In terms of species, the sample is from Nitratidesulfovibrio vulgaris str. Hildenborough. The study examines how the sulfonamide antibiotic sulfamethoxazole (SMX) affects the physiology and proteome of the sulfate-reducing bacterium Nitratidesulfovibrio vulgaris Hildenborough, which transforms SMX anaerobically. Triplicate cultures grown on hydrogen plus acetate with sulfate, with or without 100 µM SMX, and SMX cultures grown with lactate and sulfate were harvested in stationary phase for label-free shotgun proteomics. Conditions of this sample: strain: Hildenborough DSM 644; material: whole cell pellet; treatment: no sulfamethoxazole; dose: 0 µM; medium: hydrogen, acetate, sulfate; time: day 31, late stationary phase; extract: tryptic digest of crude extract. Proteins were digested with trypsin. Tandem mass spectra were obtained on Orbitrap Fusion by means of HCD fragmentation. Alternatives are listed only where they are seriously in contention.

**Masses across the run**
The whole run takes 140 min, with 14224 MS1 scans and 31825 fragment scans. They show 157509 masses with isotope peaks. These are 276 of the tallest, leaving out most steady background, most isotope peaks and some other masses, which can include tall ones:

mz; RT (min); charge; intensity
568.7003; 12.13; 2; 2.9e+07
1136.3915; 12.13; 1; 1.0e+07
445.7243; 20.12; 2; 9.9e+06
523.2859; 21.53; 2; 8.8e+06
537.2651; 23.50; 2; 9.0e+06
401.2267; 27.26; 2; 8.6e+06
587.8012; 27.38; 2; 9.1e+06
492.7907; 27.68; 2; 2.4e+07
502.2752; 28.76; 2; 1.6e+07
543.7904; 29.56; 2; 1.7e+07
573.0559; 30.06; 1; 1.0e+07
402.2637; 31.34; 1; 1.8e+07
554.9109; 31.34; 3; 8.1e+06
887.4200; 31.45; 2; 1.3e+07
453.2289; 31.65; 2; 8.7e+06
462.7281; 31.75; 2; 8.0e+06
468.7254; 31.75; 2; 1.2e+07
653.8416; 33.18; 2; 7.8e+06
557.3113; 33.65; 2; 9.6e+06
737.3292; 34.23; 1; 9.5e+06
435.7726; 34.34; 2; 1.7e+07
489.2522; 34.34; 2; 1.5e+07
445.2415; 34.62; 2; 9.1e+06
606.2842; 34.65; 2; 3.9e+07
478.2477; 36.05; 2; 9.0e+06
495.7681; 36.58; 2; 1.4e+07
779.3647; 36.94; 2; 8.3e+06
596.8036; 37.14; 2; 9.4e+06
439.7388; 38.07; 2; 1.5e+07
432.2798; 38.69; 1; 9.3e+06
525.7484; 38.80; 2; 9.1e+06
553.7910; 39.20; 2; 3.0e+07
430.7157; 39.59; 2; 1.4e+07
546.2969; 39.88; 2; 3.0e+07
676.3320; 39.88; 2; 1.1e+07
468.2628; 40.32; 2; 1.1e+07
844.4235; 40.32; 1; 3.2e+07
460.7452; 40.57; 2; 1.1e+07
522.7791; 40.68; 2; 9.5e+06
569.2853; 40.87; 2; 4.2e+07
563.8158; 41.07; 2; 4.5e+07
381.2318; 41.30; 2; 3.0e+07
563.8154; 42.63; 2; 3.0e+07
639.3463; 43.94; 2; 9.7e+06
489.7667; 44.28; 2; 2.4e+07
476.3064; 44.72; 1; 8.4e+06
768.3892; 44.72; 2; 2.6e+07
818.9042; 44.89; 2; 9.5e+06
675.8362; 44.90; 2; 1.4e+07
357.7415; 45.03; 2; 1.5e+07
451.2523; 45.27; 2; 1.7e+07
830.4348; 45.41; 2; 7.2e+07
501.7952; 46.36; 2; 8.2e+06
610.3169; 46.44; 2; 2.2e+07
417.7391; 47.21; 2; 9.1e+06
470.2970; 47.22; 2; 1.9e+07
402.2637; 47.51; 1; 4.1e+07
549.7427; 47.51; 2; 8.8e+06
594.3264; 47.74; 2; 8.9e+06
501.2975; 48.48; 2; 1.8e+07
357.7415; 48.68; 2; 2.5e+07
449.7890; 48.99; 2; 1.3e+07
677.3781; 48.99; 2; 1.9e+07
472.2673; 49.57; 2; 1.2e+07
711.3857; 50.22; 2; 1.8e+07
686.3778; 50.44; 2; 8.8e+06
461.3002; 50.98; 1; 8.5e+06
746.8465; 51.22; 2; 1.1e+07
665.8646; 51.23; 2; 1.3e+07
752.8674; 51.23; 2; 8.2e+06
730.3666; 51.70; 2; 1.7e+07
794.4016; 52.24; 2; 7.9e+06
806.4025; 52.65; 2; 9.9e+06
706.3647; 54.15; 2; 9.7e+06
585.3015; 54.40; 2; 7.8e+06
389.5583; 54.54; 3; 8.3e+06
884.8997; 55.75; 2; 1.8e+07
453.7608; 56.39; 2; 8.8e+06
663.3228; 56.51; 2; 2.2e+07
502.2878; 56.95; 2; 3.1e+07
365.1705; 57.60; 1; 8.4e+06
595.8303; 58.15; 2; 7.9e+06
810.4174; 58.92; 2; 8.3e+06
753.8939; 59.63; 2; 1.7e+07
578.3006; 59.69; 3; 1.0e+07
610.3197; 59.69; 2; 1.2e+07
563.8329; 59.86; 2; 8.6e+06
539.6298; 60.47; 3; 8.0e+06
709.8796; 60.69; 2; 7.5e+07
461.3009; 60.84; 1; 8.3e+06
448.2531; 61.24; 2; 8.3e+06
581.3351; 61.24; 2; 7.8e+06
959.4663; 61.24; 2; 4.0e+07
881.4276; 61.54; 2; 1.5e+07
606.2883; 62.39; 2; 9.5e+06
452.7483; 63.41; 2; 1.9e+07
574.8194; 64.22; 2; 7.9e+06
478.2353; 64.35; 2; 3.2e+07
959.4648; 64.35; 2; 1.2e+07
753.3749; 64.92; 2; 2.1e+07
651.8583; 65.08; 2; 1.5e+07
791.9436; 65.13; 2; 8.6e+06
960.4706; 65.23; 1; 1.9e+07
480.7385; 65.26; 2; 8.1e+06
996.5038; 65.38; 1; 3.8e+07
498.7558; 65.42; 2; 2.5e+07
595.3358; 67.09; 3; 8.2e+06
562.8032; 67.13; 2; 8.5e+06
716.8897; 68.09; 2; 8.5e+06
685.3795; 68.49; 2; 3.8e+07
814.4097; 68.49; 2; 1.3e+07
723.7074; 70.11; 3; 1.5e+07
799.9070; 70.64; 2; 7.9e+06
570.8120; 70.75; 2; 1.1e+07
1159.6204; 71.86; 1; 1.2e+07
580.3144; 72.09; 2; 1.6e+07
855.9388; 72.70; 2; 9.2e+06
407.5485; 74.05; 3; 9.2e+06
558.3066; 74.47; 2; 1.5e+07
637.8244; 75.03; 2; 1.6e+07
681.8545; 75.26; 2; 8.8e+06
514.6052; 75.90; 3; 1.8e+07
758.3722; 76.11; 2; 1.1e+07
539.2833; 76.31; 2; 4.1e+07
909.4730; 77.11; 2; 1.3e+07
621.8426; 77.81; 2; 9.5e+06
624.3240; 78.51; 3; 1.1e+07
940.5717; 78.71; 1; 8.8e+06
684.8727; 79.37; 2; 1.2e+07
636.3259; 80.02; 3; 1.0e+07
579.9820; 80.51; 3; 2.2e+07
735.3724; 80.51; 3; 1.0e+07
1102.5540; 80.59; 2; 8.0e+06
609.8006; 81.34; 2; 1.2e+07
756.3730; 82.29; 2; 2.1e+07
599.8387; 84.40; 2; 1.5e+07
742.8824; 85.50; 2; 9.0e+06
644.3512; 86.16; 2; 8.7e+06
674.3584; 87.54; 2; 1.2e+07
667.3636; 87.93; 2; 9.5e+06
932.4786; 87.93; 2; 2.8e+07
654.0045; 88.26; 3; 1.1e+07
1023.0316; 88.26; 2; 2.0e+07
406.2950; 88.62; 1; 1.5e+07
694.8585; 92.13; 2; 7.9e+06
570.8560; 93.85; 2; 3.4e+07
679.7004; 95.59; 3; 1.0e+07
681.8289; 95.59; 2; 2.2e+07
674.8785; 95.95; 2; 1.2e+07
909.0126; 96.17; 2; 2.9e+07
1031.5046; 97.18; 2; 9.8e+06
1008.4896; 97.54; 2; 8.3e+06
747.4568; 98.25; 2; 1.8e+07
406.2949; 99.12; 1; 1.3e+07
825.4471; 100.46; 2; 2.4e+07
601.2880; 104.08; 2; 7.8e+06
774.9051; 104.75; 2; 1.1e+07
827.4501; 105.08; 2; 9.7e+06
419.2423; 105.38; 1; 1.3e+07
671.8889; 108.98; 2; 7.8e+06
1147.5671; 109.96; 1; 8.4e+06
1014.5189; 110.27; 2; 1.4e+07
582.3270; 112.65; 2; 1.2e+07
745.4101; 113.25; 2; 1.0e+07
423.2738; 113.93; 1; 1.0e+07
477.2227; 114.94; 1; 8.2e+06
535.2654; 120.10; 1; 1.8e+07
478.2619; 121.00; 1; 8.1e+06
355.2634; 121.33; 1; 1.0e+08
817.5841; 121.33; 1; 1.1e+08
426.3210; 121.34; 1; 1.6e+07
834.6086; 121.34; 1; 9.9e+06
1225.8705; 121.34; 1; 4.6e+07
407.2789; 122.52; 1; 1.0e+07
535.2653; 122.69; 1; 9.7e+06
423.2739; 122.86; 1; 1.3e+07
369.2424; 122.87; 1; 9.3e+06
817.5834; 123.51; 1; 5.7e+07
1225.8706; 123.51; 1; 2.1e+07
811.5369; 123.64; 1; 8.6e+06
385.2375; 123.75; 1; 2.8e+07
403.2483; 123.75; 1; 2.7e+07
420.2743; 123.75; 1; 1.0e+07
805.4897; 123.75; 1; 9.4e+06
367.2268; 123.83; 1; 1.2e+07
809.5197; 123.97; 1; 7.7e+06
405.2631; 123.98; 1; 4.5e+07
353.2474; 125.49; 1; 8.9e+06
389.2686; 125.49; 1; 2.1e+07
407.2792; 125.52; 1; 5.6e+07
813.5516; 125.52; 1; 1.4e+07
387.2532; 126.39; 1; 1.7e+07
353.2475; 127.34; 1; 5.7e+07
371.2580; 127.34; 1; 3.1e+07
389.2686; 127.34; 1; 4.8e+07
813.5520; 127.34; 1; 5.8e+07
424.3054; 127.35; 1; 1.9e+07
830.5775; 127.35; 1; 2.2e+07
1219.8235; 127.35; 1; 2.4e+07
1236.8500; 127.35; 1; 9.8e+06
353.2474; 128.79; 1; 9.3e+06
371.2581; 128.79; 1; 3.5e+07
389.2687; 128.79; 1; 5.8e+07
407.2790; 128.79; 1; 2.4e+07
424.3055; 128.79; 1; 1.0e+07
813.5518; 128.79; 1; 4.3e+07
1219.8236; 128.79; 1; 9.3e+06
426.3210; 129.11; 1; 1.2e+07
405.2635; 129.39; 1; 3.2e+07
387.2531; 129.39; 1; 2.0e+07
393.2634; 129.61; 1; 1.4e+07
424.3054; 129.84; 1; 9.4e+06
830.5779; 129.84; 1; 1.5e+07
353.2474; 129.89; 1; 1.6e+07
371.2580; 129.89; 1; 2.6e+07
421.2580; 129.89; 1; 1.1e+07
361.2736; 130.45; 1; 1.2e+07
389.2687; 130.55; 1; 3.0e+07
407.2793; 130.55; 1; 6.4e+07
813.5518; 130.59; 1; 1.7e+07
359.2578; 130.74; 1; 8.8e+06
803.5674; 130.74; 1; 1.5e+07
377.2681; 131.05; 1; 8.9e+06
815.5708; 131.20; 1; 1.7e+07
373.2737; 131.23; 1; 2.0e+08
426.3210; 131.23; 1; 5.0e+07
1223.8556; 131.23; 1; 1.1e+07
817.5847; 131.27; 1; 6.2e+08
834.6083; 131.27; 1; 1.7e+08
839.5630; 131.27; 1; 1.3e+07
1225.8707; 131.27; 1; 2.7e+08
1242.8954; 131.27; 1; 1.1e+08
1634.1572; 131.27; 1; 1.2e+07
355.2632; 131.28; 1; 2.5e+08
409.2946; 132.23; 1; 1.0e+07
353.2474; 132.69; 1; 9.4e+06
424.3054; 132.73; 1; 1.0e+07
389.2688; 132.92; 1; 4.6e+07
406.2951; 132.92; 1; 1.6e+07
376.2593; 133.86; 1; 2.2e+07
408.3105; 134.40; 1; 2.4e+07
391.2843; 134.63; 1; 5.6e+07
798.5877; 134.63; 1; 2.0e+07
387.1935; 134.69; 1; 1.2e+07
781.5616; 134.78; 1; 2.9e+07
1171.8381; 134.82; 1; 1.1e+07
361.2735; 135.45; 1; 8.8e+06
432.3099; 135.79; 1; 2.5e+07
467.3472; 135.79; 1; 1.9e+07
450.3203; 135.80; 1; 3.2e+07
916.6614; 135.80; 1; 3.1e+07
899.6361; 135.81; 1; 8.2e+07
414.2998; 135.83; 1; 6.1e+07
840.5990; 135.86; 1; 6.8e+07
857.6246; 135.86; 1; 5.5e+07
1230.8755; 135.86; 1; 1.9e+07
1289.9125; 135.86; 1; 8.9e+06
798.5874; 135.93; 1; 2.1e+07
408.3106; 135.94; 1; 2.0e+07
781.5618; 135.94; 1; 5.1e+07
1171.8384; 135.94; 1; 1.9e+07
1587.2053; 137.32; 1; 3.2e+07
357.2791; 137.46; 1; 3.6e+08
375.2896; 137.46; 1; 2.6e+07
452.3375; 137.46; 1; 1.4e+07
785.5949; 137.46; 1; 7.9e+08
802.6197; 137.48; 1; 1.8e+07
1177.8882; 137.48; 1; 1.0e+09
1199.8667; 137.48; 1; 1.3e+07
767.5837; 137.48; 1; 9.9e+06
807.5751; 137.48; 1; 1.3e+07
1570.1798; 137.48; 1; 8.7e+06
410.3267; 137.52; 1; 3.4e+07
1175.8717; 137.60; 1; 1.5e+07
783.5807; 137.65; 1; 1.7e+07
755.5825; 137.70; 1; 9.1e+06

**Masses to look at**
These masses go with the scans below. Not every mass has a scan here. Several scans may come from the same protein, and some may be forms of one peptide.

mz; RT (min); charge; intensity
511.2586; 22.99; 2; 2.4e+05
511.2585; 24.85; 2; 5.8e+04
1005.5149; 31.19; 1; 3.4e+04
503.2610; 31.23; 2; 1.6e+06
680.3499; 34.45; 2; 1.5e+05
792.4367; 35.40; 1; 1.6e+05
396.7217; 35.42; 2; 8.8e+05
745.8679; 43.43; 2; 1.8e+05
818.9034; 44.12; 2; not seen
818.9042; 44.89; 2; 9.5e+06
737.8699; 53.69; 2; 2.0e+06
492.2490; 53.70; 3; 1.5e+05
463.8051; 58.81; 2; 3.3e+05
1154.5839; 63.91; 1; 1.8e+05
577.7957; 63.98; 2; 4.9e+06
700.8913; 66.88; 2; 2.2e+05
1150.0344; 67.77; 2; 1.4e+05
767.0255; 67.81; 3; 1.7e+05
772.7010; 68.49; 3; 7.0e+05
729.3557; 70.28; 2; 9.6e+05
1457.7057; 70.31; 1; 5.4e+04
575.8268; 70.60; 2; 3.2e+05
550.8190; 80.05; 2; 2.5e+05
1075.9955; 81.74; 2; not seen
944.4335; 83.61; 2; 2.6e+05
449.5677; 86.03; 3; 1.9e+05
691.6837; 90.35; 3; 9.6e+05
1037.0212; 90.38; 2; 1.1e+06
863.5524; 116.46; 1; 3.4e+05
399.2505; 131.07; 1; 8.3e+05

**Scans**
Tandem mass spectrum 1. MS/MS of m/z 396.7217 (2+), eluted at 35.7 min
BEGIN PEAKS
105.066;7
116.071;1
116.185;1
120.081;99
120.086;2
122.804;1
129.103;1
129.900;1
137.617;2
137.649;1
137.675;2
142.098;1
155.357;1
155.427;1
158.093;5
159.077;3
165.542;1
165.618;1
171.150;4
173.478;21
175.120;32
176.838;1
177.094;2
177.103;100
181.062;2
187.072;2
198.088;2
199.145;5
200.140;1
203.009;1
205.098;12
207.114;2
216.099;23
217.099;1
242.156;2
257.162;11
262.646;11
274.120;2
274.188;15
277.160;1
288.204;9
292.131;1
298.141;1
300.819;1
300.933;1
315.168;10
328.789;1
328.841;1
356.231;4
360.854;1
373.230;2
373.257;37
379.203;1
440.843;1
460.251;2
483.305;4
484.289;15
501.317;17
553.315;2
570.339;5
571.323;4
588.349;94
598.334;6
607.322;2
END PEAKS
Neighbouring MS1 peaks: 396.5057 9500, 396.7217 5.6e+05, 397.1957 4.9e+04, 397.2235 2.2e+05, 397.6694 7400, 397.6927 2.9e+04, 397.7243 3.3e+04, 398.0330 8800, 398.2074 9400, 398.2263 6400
Ion assignments:
175.120,y1 +R
274.188,y2 +V
373.257,y3 +V
501.317,y4 +Q
588.349,y5 +S
205.098,b2 +GF
292.131,b3 +S
158.093,y1-17
257.162,y2-17
356.231,y3-17
483.305,y4-18
484.289,y4-17
570.339,y5-18
571.323,y5-17
274.120,b3-18
177.103,a2
171.150,int(VV-28)
198.088,int(SQ-18)
199.145,int(VV)
216.099,int(SQ)
315.168,int(SQV)
120.081,immonium F
Hits:
1) GFSQVVR 99%
From: Universal stress protein family (DVU_0261, Q72FF3)

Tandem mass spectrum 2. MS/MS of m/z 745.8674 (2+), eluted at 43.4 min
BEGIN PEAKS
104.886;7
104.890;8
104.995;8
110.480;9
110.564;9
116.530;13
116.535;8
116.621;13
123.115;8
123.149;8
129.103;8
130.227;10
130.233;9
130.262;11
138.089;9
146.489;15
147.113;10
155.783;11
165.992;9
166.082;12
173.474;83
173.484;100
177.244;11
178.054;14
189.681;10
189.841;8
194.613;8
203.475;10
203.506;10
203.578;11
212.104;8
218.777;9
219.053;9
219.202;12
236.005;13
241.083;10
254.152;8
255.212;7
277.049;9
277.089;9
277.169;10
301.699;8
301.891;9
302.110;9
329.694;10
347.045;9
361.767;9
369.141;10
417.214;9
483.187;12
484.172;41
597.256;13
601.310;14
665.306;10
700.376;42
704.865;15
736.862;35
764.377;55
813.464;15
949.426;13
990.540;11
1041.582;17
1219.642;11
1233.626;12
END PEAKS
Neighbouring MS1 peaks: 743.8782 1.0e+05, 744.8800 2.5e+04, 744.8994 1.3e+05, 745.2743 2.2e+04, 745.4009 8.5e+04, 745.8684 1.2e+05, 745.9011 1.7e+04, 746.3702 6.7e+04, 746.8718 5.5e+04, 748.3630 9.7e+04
Ion assignments:
665.306,y6
764.377,y7 +V
990.540,y9 +LI
1233.626,y12 +GAD
601.310,y6-64
700.376,y7-64
241.083,b2-17
369.141,b4-17
483.187,b5-18
484.172,b5-17
597.256,b6-17
736.862,parent-18^2
417.214,int(IVM[+15.9949]G)
Hits:
1) QEGADLIVM[+15.9949]GANTR 90%
From: Universal stress protein family (DVU_0261, Q72FF3)

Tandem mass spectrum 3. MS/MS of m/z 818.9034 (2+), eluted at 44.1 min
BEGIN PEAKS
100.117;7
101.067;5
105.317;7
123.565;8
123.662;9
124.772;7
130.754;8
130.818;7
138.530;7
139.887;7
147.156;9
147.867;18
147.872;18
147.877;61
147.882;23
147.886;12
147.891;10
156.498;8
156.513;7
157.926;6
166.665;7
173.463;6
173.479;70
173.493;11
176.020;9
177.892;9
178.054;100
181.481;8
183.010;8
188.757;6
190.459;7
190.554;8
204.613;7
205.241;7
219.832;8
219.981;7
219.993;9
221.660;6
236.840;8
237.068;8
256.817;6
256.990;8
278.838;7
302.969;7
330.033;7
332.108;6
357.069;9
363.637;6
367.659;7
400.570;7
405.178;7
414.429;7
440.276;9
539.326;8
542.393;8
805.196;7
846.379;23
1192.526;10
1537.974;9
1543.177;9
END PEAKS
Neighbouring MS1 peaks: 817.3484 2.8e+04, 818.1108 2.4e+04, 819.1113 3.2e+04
Ion assignments:
846.379,y8
1192.526,y12
Hits:
1) IIFATSASPAC[+57.0215]DNAAK 60%
2) anything else 40%
From: Universal stress protein family (DVU_0261, Q72FF3), if the peptide is right

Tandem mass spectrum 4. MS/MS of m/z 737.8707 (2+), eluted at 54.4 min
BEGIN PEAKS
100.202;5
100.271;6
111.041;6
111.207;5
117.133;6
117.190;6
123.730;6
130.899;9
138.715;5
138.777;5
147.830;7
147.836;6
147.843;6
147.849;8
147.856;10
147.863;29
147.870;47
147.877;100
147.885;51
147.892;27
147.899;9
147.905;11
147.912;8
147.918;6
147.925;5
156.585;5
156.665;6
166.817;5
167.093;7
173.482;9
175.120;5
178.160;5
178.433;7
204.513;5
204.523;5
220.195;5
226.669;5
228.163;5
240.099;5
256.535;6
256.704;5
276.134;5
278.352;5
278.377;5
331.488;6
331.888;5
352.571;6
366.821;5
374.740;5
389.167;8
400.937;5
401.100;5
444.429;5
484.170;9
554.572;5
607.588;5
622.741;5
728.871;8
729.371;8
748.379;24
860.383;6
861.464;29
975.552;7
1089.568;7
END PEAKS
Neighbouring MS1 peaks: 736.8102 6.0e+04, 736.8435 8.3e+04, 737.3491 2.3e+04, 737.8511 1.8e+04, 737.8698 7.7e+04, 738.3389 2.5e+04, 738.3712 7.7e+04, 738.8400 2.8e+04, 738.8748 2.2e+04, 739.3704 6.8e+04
Ion assignments:
175.120,y1 +R
748.379,y7
861.464,y8 +I
1089.568,y10 +DL
240.099,b2-18
484.170,b5-17
728.871,parent-18^2
729.371,parent-17^2
Hits:
1) QEGADLIVMGANTR 90%
From: Universal stress protein family (DVU_0261, Q72FF3)

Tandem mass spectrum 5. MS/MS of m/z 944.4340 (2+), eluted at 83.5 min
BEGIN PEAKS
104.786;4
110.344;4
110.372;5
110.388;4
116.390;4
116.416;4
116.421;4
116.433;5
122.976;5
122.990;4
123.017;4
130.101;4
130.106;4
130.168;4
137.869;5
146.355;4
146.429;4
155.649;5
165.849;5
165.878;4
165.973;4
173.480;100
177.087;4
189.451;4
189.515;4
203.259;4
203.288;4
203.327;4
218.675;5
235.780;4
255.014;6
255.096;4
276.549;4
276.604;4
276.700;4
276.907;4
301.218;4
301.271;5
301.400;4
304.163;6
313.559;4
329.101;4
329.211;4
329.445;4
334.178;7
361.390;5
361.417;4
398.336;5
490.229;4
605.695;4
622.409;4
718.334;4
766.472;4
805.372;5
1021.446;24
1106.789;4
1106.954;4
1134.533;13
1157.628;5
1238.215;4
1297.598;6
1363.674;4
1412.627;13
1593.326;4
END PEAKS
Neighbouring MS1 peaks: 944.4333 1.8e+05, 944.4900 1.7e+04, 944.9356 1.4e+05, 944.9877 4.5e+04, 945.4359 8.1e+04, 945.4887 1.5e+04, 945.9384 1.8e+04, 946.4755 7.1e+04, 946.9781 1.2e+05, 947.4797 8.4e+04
Ion assignments:
304.163,y2 +ER
490.229,y4 +AD
718.334,y6 +LD
805.372,y7 +S
1021.446,y9 +TD
1134.533,y10 +L
1297.598,y11 +Y
1412.627,y12 +D
334.178,b3 +YGI
Hits:
1) YGIAADYLTDSLDADER 99%
From: Transporter, CorA family (DVU_2584, Q728L9)

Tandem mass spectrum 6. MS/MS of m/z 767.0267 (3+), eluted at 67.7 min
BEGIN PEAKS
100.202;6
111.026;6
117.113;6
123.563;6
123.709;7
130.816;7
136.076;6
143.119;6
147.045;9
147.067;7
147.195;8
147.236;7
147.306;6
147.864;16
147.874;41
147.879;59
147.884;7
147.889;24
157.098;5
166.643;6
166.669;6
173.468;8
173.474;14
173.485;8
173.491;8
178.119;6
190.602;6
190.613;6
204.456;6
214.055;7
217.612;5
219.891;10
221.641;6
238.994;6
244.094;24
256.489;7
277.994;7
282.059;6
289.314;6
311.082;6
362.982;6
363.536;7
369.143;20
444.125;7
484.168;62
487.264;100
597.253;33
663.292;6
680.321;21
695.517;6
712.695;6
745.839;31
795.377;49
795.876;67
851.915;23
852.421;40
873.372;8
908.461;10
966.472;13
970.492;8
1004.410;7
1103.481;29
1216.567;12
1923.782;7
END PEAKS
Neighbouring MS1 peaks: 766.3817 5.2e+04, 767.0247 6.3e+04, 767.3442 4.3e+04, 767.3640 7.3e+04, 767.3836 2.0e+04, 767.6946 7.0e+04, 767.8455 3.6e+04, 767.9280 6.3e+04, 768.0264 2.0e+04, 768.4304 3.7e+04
Ion assignments:
487.264,y5
680.321,y13^2
745.839,y14^2 +M
795.377,y15^2 +V
851.915,y16^2 +I
908.461,y17^2 +L
369.143,b4
484.168,b5 +D
597.253,b6 +L
244.094,int(GAD)
795.876,y15^2+i
852.421,y16^2+i
Hits:
1) [-17.0265]-QEGADLIVMGANTREEDPGASR 90%
From: Universal stress protein family (DVU_0261, Q72FF3)

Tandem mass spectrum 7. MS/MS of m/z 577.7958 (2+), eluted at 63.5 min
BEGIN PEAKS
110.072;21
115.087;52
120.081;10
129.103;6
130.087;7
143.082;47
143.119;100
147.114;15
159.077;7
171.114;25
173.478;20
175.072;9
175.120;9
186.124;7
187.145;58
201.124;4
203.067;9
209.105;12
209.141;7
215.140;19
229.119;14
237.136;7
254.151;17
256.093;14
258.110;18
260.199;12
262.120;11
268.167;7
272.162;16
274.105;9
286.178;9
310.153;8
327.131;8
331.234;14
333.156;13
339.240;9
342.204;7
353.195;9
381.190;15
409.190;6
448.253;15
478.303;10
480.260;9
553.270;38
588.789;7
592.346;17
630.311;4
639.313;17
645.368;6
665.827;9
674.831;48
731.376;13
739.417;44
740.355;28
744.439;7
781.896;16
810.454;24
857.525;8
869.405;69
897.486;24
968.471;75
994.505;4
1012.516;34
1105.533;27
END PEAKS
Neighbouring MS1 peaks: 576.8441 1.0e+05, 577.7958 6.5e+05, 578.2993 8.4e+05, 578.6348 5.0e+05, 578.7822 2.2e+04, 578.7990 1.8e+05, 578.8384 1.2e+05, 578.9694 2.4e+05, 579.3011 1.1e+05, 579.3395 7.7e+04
Ion assignments:
147.114,y1 +K
260.199,y2 +L
331.234,y3 +A
478.303,y4 +F
592.346,y5 +N
739.417,y6 +F
810.454,y7 +A
897.486,y8 +S
1012.516,y9 +D
143.082,b2 +AA
258.110,b3 +D
129.103,y1-18
130.087,y1-17
994.505,y9-18
327.131,b4-18
115.087,a2
256.093,int(ADS-18)
274.105,int(ADS)
333.156,int(AFN)
409.190,int(FNF)
120.081,immonium F
Hits:
1) AADSAFNFALK 99%
From: Universal stress protein family (DVU_0261, Q72FF3)
Further peaks fit a co-eluting peptide: GITIATAHVEYETATR, charge 3, m/z 578.30; its peaks: b2 171.114, y1 175.120, b3 272.162, y4 448.253, y6 740.355, y7 869.405, y8 968.471, y9 1105.533

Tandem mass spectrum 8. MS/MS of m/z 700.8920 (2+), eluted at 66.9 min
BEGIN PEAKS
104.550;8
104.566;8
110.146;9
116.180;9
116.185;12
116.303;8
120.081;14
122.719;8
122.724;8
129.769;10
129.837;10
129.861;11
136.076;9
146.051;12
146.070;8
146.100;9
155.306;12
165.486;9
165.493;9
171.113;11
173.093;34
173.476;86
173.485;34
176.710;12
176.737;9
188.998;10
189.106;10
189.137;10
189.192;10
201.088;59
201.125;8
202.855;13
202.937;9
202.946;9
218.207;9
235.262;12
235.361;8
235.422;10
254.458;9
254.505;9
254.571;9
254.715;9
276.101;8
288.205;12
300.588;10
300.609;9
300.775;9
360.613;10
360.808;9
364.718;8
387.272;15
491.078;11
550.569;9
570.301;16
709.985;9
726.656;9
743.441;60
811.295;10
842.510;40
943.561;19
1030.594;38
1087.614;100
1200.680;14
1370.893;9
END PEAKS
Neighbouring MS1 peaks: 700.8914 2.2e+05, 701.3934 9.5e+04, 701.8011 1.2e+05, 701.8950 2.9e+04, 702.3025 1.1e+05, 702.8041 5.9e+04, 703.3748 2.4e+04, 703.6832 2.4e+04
Ion assignments:
288.205,y2 +LR
387.272,y3 +V
743.441,y6 +EQV
842.510,y7 +V
943.561,y8 +T
1030.594,y9 +S
1087.614,y10 +G
201.088,b2 +AE
173.093,a2
Hits:
1) AEIGSTVEQVVLR 99%
From: Universal stress protein family (DVU_0261, Q72FF3)

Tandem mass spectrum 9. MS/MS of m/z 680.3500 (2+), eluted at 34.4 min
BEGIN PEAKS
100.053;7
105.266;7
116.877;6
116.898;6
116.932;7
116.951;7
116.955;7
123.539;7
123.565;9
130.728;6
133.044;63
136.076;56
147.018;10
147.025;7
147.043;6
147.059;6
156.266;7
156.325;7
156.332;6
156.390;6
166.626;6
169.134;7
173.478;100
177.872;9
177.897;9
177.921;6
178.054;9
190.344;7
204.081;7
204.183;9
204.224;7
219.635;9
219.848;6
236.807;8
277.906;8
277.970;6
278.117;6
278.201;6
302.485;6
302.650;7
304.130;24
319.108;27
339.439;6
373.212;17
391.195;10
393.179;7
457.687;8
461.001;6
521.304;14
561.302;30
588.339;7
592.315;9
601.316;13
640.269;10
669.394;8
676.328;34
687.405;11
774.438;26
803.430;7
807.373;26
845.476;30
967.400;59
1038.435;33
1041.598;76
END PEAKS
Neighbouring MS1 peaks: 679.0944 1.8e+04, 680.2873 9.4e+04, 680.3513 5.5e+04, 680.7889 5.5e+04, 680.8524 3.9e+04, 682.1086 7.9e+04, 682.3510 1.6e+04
Ion assignments:
373.212,y3 +PEK
588.339,y5 +SK
687.405,y6 +V
774.438,y7 +S
845.476,y8 +A
1041.598,y10 +PV
521.304,y10^2
601.316,y11^2 +C[+57.0215]
319.108,b3 +SAC[+57.0215]
669.394,y6-18
592.315,y11-18^2
133.044,immonium C(cam)
Hits:
1) SAC[+57.0215]PVASVSKPEK 99%
From: Universal stress protein family (DVU_0261, Q72FF3)
Further peaks fit a co-eluting peptide: GTYAC[+57.0215]MDAVSER, charge 2, m/z 680.29; its peaks: y3 391.195, b4 393.179, y5 561.302, y6 676.328, y7 807.373, y8 967.400, y9 1038.435

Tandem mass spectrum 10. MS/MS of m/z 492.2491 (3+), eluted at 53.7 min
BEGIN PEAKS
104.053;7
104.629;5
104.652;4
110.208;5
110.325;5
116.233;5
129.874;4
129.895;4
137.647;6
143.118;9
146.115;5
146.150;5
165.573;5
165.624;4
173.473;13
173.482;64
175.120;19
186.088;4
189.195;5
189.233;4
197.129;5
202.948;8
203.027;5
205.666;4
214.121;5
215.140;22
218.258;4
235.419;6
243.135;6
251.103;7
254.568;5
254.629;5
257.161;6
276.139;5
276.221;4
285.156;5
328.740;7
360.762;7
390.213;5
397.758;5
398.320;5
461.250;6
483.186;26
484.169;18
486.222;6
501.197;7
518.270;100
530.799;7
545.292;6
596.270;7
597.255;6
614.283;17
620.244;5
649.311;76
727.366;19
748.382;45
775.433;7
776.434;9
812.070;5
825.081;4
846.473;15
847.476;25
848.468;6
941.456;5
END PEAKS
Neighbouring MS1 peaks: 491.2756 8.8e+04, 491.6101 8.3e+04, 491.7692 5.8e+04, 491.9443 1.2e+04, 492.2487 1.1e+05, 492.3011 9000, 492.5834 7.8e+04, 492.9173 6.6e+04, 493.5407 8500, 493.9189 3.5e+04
Ion assignments:
175.120,y1 +R
390.213,y3 +NT
461.250,y4 +A
518.270,y5 +G
649.311,y6 +M
748.382,y7 +V
545.292,y10^2 +DLI
501.197,b5
614.283,b6 +L
727.366,b7 +I
483.186,b5-18
484.169,b5-17
596.270,b6-18
597.255,b6-17
186.088,int(AN)
104.053,immonium M
Hits:
1) QEGADLIVMGANTR 99%
From: Universal stress protein family (DVU_0261, Q72FF3)

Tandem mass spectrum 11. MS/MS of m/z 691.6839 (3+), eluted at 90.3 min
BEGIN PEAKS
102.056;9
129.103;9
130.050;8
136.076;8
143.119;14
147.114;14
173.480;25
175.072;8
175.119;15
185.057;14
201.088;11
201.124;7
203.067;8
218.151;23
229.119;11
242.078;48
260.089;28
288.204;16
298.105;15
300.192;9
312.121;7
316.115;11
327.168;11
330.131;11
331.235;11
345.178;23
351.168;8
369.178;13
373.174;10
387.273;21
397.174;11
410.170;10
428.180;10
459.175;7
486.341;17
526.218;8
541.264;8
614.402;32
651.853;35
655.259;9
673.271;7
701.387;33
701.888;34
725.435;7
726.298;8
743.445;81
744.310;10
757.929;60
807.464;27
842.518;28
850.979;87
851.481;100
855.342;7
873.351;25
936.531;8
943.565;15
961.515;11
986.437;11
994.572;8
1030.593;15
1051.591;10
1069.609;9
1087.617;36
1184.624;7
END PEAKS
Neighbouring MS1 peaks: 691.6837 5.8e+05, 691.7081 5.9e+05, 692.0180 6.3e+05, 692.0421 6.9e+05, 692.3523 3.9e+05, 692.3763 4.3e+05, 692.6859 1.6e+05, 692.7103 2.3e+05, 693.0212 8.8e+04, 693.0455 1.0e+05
Relative to scan 8, the neutral mass is about 672.26 Da heavier. Recurring here: that scan's y2, y3, y6, y7, y8, y9 and y10. Shifted by that mass: scan 8's b2 to 873.351 (b8 here).
Ion assignments:
175.119,y1 +R
288.204,y2 +L
387.273,y3 +V
486.341,y4 +V
614.402,y5 +Q
743.445,y6 +E
842.518,y7 +V
943.565,y8 +T
1030.593,y9 +S
1087.617,y10 +G
316.115,b3 +EGE
673.271,b6 +VEE
744.310,b7 +A
873.351,b8 +E
986.437,b9 +I
725.435,y6-18
1069.609,y10-18
298.105,b3-18
397.174,b4-18
526.218,b5-18
655.259,b6-18
726.298,b7-18
855.342,b8-18
102.056,a1
312.121,int(EEA-18)
330.131,int(EEA)
345.178,int(GSTV)
459.175,int(EEAE)
Hits:
1) EGEVEEAEIGSTVEQVVLR 99%
From: Universal stress protein family (DVU_0261, Q72FF3)
Further peaks fit a co-eluting peptide: DSGISVIVGQRPGGANYALAK, charge 3, m/z 691.71; its peaks: y1 147.114, b2 203.067, y2 218.151, b3 260.089, y3 331.235, b4 373.174, y10 961.515

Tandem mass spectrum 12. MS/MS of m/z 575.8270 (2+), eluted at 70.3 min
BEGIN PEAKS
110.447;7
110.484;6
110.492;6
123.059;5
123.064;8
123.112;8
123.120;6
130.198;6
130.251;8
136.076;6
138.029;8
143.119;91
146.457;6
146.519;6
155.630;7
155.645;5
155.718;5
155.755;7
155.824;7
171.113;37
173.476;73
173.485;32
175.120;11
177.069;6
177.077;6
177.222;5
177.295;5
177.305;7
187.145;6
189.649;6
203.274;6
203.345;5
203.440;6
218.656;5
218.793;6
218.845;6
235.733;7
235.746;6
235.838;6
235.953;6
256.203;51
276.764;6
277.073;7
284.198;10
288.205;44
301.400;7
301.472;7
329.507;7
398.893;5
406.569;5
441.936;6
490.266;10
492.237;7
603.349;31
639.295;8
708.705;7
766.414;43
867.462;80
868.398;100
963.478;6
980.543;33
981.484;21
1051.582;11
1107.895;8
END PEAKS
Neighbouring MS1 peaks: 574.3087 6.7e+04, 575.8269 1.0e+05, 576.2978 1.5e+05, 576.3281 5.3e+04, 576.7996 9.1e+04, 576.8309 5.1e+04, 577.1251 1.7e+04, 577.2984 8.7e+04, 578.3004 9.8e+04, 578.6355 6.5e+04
Ion assignments:
175.120,y1 +R
288.205,y2 +L
490.266,y4 +SD
603.349,y5 +L
766.414,y6 +Y
867.462,y7 +T
980.543,y8 +L
1051.582,y9 +A
171.113,b2 +VA
284.198,b3 +L
143.119,a2
256.203,a3
136.076,immonium Y
Hits:
1) VALTYLSDLR 99%
From: Transporter, CorA family (DVU_2584, Q728L9)

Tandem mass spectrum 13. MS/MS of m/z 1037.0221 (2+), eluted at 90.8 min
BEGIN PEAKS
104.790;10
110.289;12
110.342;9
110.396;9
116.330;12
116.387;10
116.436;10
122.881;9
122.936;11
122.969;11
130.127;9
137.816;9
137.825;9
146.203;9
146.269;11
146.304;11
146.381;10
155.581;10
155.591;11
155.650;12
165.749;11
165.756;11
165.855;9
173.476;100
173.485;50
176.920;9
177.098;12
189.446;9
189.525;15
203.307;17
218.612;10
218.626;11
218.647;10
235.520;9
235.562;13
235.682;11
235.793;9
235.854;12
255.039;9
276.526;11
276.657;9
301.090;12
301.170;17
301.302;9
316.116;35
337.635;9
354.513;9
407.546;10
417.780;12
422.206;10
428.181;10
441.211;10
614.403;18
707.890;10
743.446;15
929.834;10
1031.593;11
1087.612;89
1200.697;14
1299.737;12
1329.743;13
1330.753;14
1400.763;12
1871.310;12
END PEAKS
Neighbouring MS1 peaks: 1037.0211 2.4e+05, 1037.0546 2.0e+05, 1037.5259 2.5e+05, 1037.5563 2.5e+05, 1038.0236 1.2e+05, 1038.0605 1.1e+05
The same neutral mass as scan 11, at another charge and at about the same time. Shared peaks include scan 11's b3, y5, y6 and y10.
Ion assignments:
614.403,y5
743.446,y6 +E
1087.612,y10
1200.697,y11 +I
1329.743,y12 +E
1400.763,y13 +A
316.116,b3 +EGE
1330.753,y12+i
Hits:
1) EGEVEEAEIGSTVEQVVLR 90%
From: Universal stress protein family (DVU_0261, Q72FF3)

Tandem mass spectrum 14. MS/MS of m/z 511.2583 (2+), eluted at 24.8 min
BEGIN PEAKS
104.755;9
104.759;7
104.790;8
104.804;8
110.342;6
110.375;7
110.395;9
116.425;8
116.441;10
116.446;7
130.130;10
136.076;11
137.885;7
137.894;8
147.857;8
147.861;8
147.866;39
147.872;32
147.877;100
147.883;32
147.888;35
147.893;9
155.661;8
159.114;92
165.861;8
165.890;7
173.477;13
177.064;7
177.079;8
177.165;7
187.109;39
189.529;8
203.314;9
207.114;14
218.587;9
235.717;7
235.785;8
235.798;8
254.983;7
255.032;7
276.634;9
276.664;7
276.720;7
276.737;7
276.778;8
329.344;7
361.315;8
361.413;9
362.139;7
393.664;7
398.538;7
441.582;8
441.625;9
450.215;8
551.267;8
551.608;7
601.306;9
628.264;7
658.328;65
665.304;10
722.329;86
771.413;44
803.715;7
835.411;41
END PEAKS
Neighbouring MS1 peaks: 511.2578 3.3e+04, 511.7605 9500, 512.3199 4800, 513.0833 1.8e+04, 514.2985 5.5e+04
Ion assignments:
450.215,y3 +M[+15.9949]QR
551.267,y4 +T
665.304,y5 +N
722.329,y6 +G
835.411,y7 +I
187.109,b2 +SV
601.306,y5-64
658.328,y6-64
771.413,y7-64
159.114,a2
Hits:
1) SVIGNTM[+15.9949]QR 99%
From: Universal stress protein family (DVU_0261, Q72FF3)

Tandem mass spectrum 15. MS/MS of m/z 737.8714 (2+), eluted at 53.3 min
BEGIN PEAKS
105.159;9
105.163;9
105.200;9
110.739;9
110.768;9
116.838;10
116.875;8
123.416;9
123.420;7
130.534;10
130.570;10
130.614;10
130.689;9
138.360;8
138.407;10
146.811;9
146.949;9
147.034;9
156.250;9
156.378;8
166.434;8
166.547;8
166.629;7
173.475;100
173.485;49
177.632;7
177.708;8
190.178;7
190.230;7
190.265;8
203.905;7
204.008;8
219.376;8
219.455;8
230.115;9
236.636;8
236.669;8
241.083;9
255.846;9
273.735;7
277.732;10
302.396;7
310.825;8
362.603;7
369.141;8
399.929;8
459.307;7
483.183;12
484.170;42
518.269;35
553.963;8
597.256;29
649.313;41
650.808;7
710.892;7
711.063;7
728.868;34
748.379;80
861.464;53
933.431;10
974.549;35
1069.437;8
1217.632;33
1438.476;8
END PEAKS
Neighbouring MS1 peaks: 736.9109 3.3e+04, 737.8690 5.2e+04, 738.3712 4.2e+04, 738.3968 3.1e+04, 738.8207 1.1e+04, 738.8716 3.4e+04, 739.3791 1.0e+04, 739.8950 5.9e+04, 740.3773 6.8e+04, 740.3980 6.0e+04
The same neutral mass as scan 10, in a different charge state and at about the same time. Recurring here: scan 10's y5, y6 and y7.
Ion assignments:
518.269,y5
649.313,y6 +M
748.379,y7 +V
861.464,y8 +I
974.549,y9 +L
1217.632,y12 +GAD
241.083,b2-17
369.141,b4-17
483.183,b5-18
484.170,b5-17
597.256,b6-17
230.115,a2
728.868,parent-18^2
Hits:
1) QEGADLIVMGANTR 90%
From: Universal stress protein family (DVU_0261, Q72FF3)

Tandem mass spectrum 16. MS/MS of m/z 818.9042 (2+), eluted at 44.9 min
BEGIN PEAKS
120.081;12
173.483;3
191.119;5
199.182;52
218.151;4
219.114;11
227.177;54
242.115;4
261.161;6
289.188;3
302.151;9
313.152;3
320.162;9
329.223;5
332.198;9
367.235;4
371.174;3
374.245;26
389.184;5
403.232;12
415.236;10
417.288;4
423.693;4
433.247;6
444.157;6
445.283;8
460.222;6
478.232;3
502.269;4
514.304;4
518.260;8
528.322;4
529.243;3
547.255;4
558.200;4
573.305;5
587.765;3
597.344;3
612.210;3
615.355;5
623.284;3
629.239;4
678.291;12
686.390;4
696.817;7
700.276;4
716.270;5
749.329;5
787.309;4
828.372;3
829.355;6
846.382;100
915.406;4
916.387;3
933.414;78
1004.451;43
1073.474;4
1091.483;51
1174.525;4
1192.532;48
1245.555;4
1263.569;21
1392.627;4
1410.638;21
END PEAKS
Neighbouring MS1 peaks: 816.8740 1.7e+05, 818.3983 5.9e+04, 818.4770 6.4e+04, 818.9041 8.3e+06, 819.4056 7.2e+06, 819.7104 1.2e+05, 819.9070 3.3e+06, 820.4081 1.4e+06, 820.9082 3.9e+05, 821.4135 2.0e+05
Ion assignments:
218.151,y2 +AK
289.188,y3 +A
403.232,y4 +N
518.260,y5 +D
678.291,y6 +C[+57.0215]
749.329,y7 +A
846.382,y8 +P
423.693,y8^2
933.414,y9 +S
1004.451,y10 +A
1091.483,y11 +S
1192.532,y12 +T
1263.569,y13 +A
1410.638,y14 +F
227.177,b2 +II
374.245,b3 +F
445.283,b4 +A
828.372,y8-18
829.355,y8-17
915.406,y9-18
916.387,y9-17
1073.474,y11-18
1174.525,y12-18
587.765,y12-18^2
1245.555,y13-18
623.284,y13-18^2
1392.627,y14-18
696.817,y14-18^2
528.322,b5-18
615.355,b6-18
686.390,b7-18
199.182,a2
417.288,a4
191.119,int(FA-28)
219.114,int(FA)
261.161,int(IF)
302.151,int(FAT-18)
320.162,int(FAT)
332.198,int(IFA)
433.247,int(IFAT)
444.157,int(PAC[+57.0215]D)
558.200,int(PAC[+57.0215]DN)
629.239,int(PAC[+57.0215]DNA)
120.081,immonium F
Hits:
1) IIFATSASPAC[+57.0215]DNAAK 99%
From: Universal stress protein family (DVU_0261, Q72FF3)

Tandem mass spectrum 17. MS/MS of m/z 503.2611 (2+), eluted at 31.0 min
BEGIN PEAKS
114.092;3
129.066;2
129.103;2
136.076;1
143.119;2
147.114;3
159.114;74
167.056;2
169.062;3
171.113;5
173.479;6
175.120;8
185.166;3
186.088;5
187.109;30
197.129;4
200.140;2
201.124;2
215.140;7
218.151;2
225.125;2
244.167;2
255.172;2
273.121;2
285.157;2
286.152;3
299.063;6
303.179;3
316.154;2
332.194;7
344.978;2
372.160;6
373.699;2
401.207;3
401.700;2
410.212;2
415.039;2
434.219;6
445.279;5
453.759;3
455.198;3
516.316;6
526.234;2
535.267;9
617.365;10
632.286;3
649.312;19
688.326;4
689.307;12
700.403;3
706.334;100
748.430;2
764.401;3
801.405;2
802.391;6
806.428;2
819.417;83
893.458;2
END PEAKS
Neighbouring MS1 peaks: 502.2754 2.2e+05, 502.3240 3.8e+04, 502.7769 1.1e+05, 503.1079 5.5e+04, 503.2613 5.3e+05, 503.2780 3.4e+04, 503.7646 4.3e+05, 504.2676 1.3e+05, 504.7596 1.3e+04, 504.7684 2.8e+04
Against scan 14, the neutral mass is about 15.99 Da lighter. Shared peaks include that scan's b2. Moved by the same mass: scan 14's y3 to 434.219, y4 to 535.267, y5 to 649.312, y6 to 706.334, y7 to 819.417.
Ion assignments:
175.120,y1 +R
303.179,y2 +Q
434.219,y3 +M
535.267,y4 +T
649.312,y5 +N
706.334,y6 +G
819.417,y7 +I
410.212,y7^2
187.109,b2 +SV
286.152,y2-17
632.286,y5-17
316.154,y5-18^2
688.326,y6-18
689.307,y6-17
801.405,y7-18
802.391,y7-17
401.207,y7-18^2
401.700,y7-17^2
159.114,a2
143.119,int(IG-28)
171.113,int(IG)
273.121,int(GNT)
285.157,int(IGN)
Hits:
1) SVIGNTMQR 99%
From: Universal stress protein family (DVU_0261, Q72FF3)
Further peaks fit a co-eluting peptide: ELM[+15.9949]TAINAK, charge 2, m/z 503.76; its peaks: y1 147.114, y2 218.151, y3 332.194, y4 445.279, y5 516.316, y6 617.365, y7 764.401

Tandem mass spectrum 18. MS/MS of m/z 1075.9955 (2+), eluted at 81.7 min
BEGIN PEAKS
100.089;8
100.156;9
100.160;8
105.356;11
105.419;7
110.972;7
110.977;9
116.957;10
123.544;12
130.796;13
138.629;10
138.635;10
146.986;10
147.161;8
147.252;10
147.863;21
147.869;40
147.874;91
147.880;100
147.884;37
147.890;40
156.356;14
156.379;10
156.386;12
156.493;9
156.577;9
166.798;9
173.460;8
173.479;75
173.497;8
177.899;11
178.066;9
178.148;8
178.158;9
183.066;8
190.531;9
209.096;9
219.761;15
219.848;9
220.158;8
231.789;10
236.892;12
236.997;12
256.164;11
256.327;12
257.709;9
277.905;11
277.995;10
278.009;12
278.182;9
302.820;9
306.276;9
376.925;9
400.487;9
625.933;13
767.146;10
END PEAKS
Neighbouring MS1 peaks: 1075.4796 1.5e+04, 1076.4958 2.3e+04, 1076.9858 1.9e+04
Ion assignments: no ion series assigned
Hits: none found

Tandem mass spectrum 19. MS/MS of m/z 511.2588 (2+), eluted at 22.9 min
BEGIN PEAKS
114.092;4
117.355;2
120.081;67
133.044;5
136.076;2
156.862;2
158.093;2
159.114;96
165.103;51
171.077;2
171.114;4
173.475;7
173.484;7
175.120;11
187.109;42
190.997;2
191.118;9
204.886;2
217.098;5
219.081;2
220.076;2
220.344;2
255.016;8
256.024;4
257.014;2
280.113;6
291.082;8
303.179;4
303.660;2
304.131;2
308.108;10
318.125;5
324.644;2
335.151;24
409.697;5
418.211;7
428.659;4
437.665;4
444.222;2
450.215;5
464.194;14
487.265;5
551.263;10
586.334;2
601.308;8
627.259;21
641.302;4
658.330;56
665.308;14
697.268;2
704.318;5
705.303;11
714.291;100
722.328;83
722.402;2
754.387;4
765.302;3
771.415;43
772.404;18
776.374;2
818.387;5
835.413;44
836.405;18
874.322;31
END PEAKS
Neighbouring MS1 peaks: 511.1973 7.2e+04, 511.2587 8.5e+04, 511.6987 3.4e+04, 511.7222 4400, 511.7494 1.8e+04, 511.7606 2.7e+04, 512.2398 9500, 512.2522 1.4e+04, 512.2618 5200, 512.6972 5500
Same precursor as scan 14, but 2 min earlier. Shared peaks include that scan's b2, y3, y4, y5, y6 and y7.
Ion assignments:
175.120,y1 +R
303.179,y2 +Q
450.215,y3 +M[+15.9949]
551.263,y4 +T
665.308,y5 +N
722.328,y6 +G
835.413,y7 +I
418.211,y7^2
187.109,b2 +SV
158.093,y1-17
487.265,y4-64
601.308,y5-64
324.644,y5-17^2
658.330,y6-64
704.318,y6-18
705.303,y6-17
771.415,y7-64
818.387,y7-17
409.697,y7-17^2
159.114,a2
Hits:
1) SVIGNTM[+15.9949]QR 99%
From: Universal stress protein family (DVU_0261, Q72FF3)
Further peaks fit a co-eluting peptide: FC[+57.0215]SYEC[+57.0215]R, charge 2, m/z 511.20; its peaks: b2 308.108, y2 335.151, y3 464.194, y4 627.259, y5 714.291, y6 874.322

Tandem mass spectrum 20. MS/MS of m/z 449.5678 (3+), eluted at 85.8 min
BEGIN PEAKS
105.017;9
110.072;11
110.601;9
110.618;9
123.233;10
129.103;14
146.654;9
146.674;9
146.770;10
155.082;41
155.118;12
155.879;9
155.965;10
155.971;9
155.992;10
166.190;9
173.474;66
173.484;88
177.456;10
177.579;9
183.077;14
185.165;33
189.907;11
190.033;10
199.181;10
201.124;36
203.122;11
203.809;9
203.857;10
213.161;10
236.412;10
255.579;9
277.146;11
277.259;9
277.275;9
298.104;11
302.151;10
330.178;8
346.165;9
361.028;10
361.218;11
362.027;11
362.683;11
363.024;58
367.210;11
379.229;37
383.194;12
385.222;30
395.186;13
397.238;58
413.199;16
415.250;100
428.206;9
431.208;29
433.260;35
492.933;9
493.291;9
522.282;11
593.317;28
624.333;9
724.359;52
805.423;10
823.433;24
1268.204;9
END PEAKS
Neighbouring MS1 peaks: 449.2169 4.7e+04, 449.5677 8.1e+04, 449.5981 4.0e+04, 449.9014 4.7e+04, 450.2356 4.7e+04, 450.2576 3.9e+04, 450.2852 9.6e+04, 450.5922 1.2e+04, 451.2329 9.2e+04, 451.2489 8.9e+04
Ion assignments:
385.222,y3 +HTK
522.282,y4 +H
593.317,y5 +A
724.359,y6 +M
362.683,y6^2
823.433,y7 +V
183.077,b2 +[-17.0265]-QA
298.104,b3 +D
129.103,y1-18
367.210,y3-18
805.423,y7-18
155.082,a2
346.165,int(AHH)
110.072,immonium H
Hits:
1) [-17.0265]-QADLIVMAHHTK 99%
From: Universal stress protein family (DVU_0261, Q72FF3)

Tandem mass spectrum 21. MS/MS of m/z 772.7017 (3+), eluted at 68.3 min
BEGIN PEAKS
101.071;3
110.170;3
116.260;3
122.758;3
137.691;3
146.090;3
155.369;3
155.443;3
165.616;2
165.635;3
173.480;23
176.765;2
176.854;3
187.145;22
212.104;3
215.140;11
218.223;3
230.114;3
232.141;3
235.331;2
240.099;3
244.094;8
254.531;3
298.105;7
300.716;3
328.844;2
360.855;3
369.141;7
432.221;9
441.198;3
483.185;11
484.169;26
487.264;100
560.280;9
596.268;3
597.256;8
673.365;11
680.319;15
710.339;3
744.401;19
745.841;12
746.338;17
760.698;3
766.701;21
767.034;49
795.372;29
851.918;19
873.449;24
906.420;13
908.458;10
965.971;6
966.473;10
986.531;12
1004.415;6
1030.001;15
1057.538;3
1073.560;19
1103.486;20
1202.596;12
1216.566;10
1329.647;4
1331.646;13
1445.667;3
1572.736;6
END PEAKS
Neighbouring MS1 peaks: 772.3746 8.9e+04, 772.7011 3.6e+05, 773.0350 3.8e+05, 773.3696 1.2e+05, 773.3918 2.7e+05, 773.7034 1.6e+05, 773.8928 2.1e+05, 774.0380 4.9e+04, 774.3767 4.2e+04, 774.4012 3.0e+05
Relative to scan 6, the neutral mass is about 17.02 Da heavier. Recurring here: scan 6's y5, y13^2, y14^2, y15^2, y16^2 and y17^2.
Ion assignments:
487.264,y5
680.319,y13^2
745.841,y14^2 +M
795.372,y15^2 +V
851.918,y16^2 +I
908.458,y17^2 +L
965.971,y18^2 +D
1030.001,y20^2 +GA
240.099,b2-18
298.105,b3-17
369.141,b4-17
483.185,b5-18
484.169,b5-17
596.268,b6-18
597.256,b6-17
710.339,b7-17
906.420,b17-18^2
101.071,a1
230.114,a2
766.701,parent-18^3
767.034,parent-17^3
244.094,int(GAD)
746.338,y14^2+i
966.473,y18^2+i
Hits:
1) QEGADLIVMGANTREEDPGASR 90%
From: Universal stress protein family (DVU_0261, Q72FF3)

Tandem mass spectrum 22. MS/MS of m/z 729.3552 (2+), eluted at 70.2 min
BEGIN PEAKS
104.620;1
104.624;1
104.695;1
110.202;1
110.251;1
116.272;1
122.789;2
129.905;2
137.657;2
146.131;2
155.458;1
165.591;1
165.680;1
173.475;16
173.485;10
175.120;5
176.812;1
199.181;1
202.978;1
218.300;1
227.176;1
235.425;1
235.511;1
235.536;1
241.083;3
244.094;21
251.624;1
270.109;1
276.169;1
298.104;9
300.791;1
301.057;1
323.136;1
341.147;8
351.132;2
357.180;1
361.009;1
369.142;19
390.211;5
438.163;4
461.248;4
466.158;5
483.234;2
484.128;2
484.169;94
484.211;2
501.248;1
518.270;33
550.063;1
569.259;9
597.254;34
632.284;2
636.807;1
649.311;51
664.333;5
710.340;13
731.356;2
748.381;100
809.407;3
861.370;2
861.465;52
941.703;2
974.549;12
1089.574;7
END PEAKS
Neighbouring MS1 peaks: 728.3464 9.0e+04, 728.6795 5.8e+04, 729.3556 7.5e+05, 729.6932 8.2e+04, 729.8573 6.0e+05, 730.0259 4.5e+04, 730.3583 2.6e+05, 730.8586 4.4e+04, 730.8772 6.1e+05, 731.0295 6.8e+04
Against scan 10, the neutral mass is about 17.03 Da lighter. Shared peaks include scan 10's y1, y3, y4, y5, y6 and y7. Moved by the same mass: that scan's b5 to 484.169, b6 to 597.254, b7 to 710.340.
Ion assignments:
175.120,y1 +R
276.169,y2 +T
390.211,y3 +N
461.248,y4 +A
518.270,y5 +G
649.311,y6 +M
748.381,y7 +V
861.465,y8 +I
974.549,y9 +L
1089.574,y10 +D
241.083,b2 +[-17.0265]-QE
298.104,b3 +G
369.142,b4 +A
484.169,b5 +D
597.254,b6 +L
710.340,b7 +I
809.407,b8 +V
501.248,y5-17
632.284,y6-17
731.356,y7-17
351.132,b4-18
466.158,b5-18
270.109,a3
341.147,a4
569.259,a6
199.181,int(LI-28)
227.176,int(LI)
244.094,int(GAD)
357.180,int(GADL)
Hits:
1) [-17.0265]-QEGADLIVMGANTR 99%
From: Universal stress protein family (DVU_0261, Q72FF3)

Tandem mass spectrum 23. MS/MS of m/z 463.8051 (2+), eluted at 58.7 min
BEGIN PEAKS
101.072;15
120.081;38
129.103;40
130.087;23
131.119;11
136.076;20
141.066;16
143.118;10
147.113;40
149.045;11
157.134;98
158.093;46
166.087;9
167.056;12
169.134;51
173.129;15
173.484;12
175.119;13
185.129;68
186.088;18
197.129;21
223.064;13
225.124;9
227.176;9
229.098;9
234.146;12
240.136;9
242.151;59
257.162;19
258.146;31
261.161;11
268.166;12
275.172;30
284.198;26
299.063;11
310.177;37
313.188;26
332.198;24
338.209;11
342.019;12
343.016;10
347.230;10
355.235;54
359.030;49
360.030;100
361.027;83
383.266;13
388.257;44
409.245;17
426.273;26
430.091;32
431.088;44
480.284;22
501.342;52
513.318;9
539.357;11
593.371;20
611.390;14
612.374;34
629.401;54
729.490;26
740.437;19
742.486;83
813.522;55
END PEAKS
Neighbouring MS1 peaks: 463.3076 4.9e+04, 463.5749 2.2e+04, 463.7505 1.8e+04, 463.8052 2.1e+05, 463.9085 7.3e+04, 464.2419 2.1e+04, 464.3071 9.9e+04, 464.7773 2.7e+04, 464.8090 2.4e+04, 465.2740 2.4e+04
Ion assignments:
147.113,y1 +K
275.172,y2 +Q
388.257,y3 +L
501.342,y4 +L
629.401,y5 +Q
742.486,y6 +I
813.522,y7 +A
185.129,b2 +LA
426.273,b4 +IQ
539.357,b5 +L
129.103,y1-18
130.087,y1-17
257.162,y2-18
258.146,y2-17
612.374,y5-17
409.245,b4-17
157.134,a2
313.188,int(AIQ)
355.235,int(IQL)
101.072,immonium Q
Hits:
1) LAIQLLQK 99%
From: Transporter, CorA family (DVU_2584, Q728L9)

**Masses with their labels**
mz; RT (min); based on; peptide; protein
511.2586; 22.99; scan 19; SVIGNTM[+15.9949]QR; Universal stress protein family (Q72FF3)
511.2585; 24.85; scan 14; SVIGNTM[+15.9949]QR; Universal stress protein family (Q72FF3)
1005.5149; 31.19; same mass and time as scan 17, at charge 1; SVIGNTMQR; Universal stress protein family (Q72FF3)
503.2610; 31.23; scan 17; SVIGNTMQR; Universal stress protein family (Q72FF3)
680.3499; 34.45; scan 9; SAC[+57.0215]PVASVSKPEK; Universal stress protein family (Q72FF3)
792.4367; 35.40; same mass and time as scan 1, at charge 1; GFSQVVR; Universal stress protein family (Q72FF3)
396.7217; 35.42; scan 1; GFSQVVR; Universal stress protein family (Q72FF3)
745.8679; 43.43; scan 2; QEGADLIVM[+15.9949]GANTR; Universal stress protein family (Q72FF3)
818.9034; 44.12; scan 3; IIFATSASPAC[+57.0215]DNAAK (uncertain); Universal stress protein family (Q72FF3), if the peptide is right
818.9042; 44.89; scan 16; IIFATSASPAC[+57.0215]DNAAK; Universal stress protein family (Q72FF3)
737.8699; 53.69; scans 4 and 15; QEGADLIVMGANTR; Universal stress protein family (Q72FF3)
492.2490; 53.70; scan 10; QEGADLIVMGANTR; Universal stress protein family (Q72FF3)
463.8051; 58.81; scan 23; LAIQLLQK; Transporter, CorA family (Q728L9)
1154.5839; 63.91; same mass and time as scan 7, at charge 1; AADSAFNFALK; Universal stress protein family (Q72FF3)
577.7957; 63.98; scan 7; AADSAFNFALK; Universal stress protein family (Q72FF3)
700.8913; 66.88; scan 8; AEIGSTVEQVVLR; Universal stress protein family (Q72FF3)
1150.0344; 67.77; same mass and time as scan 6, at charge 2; [-17.0265]-QEGADLIVMGANTREEDPGASR; Universal stress protein family (Q72FF3)
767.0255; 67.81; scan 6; [-17.0265]-QEGADLIVMGANTREEDPGASR; Universal stress protein family (Q72FF3)
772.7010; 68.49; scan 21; QEGADLIVMGANTREEDPGASR; Universal stress protein family (Q72FF3)
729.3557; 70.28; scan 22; [-17.0265]-QEGADLIVMGANTR; Universal stress protein family (Q72FF3)
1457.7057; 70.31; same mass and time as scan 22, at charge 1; [-17.0265]-QEGADLIVMGANTR; Universal stress protein family (Q72FF3)
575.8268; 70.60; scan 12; VALTYLSDLR; Transporter, CorA family (Q728L9)
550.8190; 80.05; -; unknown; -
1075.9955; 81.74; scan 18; unknown; -
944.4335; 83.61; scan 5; YGIAADYLTDSLDADER; Transporter, CorA family (Q728L9)
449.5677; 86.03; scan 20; [-17.0265]-QADLIVMAHHTK; Universal stress protein family (Q72FF3)
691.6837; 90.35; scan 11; EGEVEEAEIGSTVEQVVLR; Universal stress protein family (Q72FF3)
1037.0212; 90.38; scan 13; EGEVEEAEIGSTVEQVVLR; Universal stress protein family (Q72FF3)
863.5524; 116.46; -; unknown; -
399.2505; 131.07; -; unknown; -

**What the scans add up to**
- Scans 1, 2, 4, 6, 7, 8, 9, 10, 11, 13, 14, 15, 16, 17, 19, 20, 21 and 22: 10 peptides of Universal stress protein family (DVU_0261, Q72FF3). These scans cover residues 5-20, 45-51, 108-129, 132-140, 175-185 and 262-305 of its 308 residues. Scan 3 may belong here too.
- Scans 5, 12 and 23: 3 peptides of Transporter, CorA family (DVU_2584, Q728L9). These scans cover residues 41-57 and 129-146 of its 310 residues.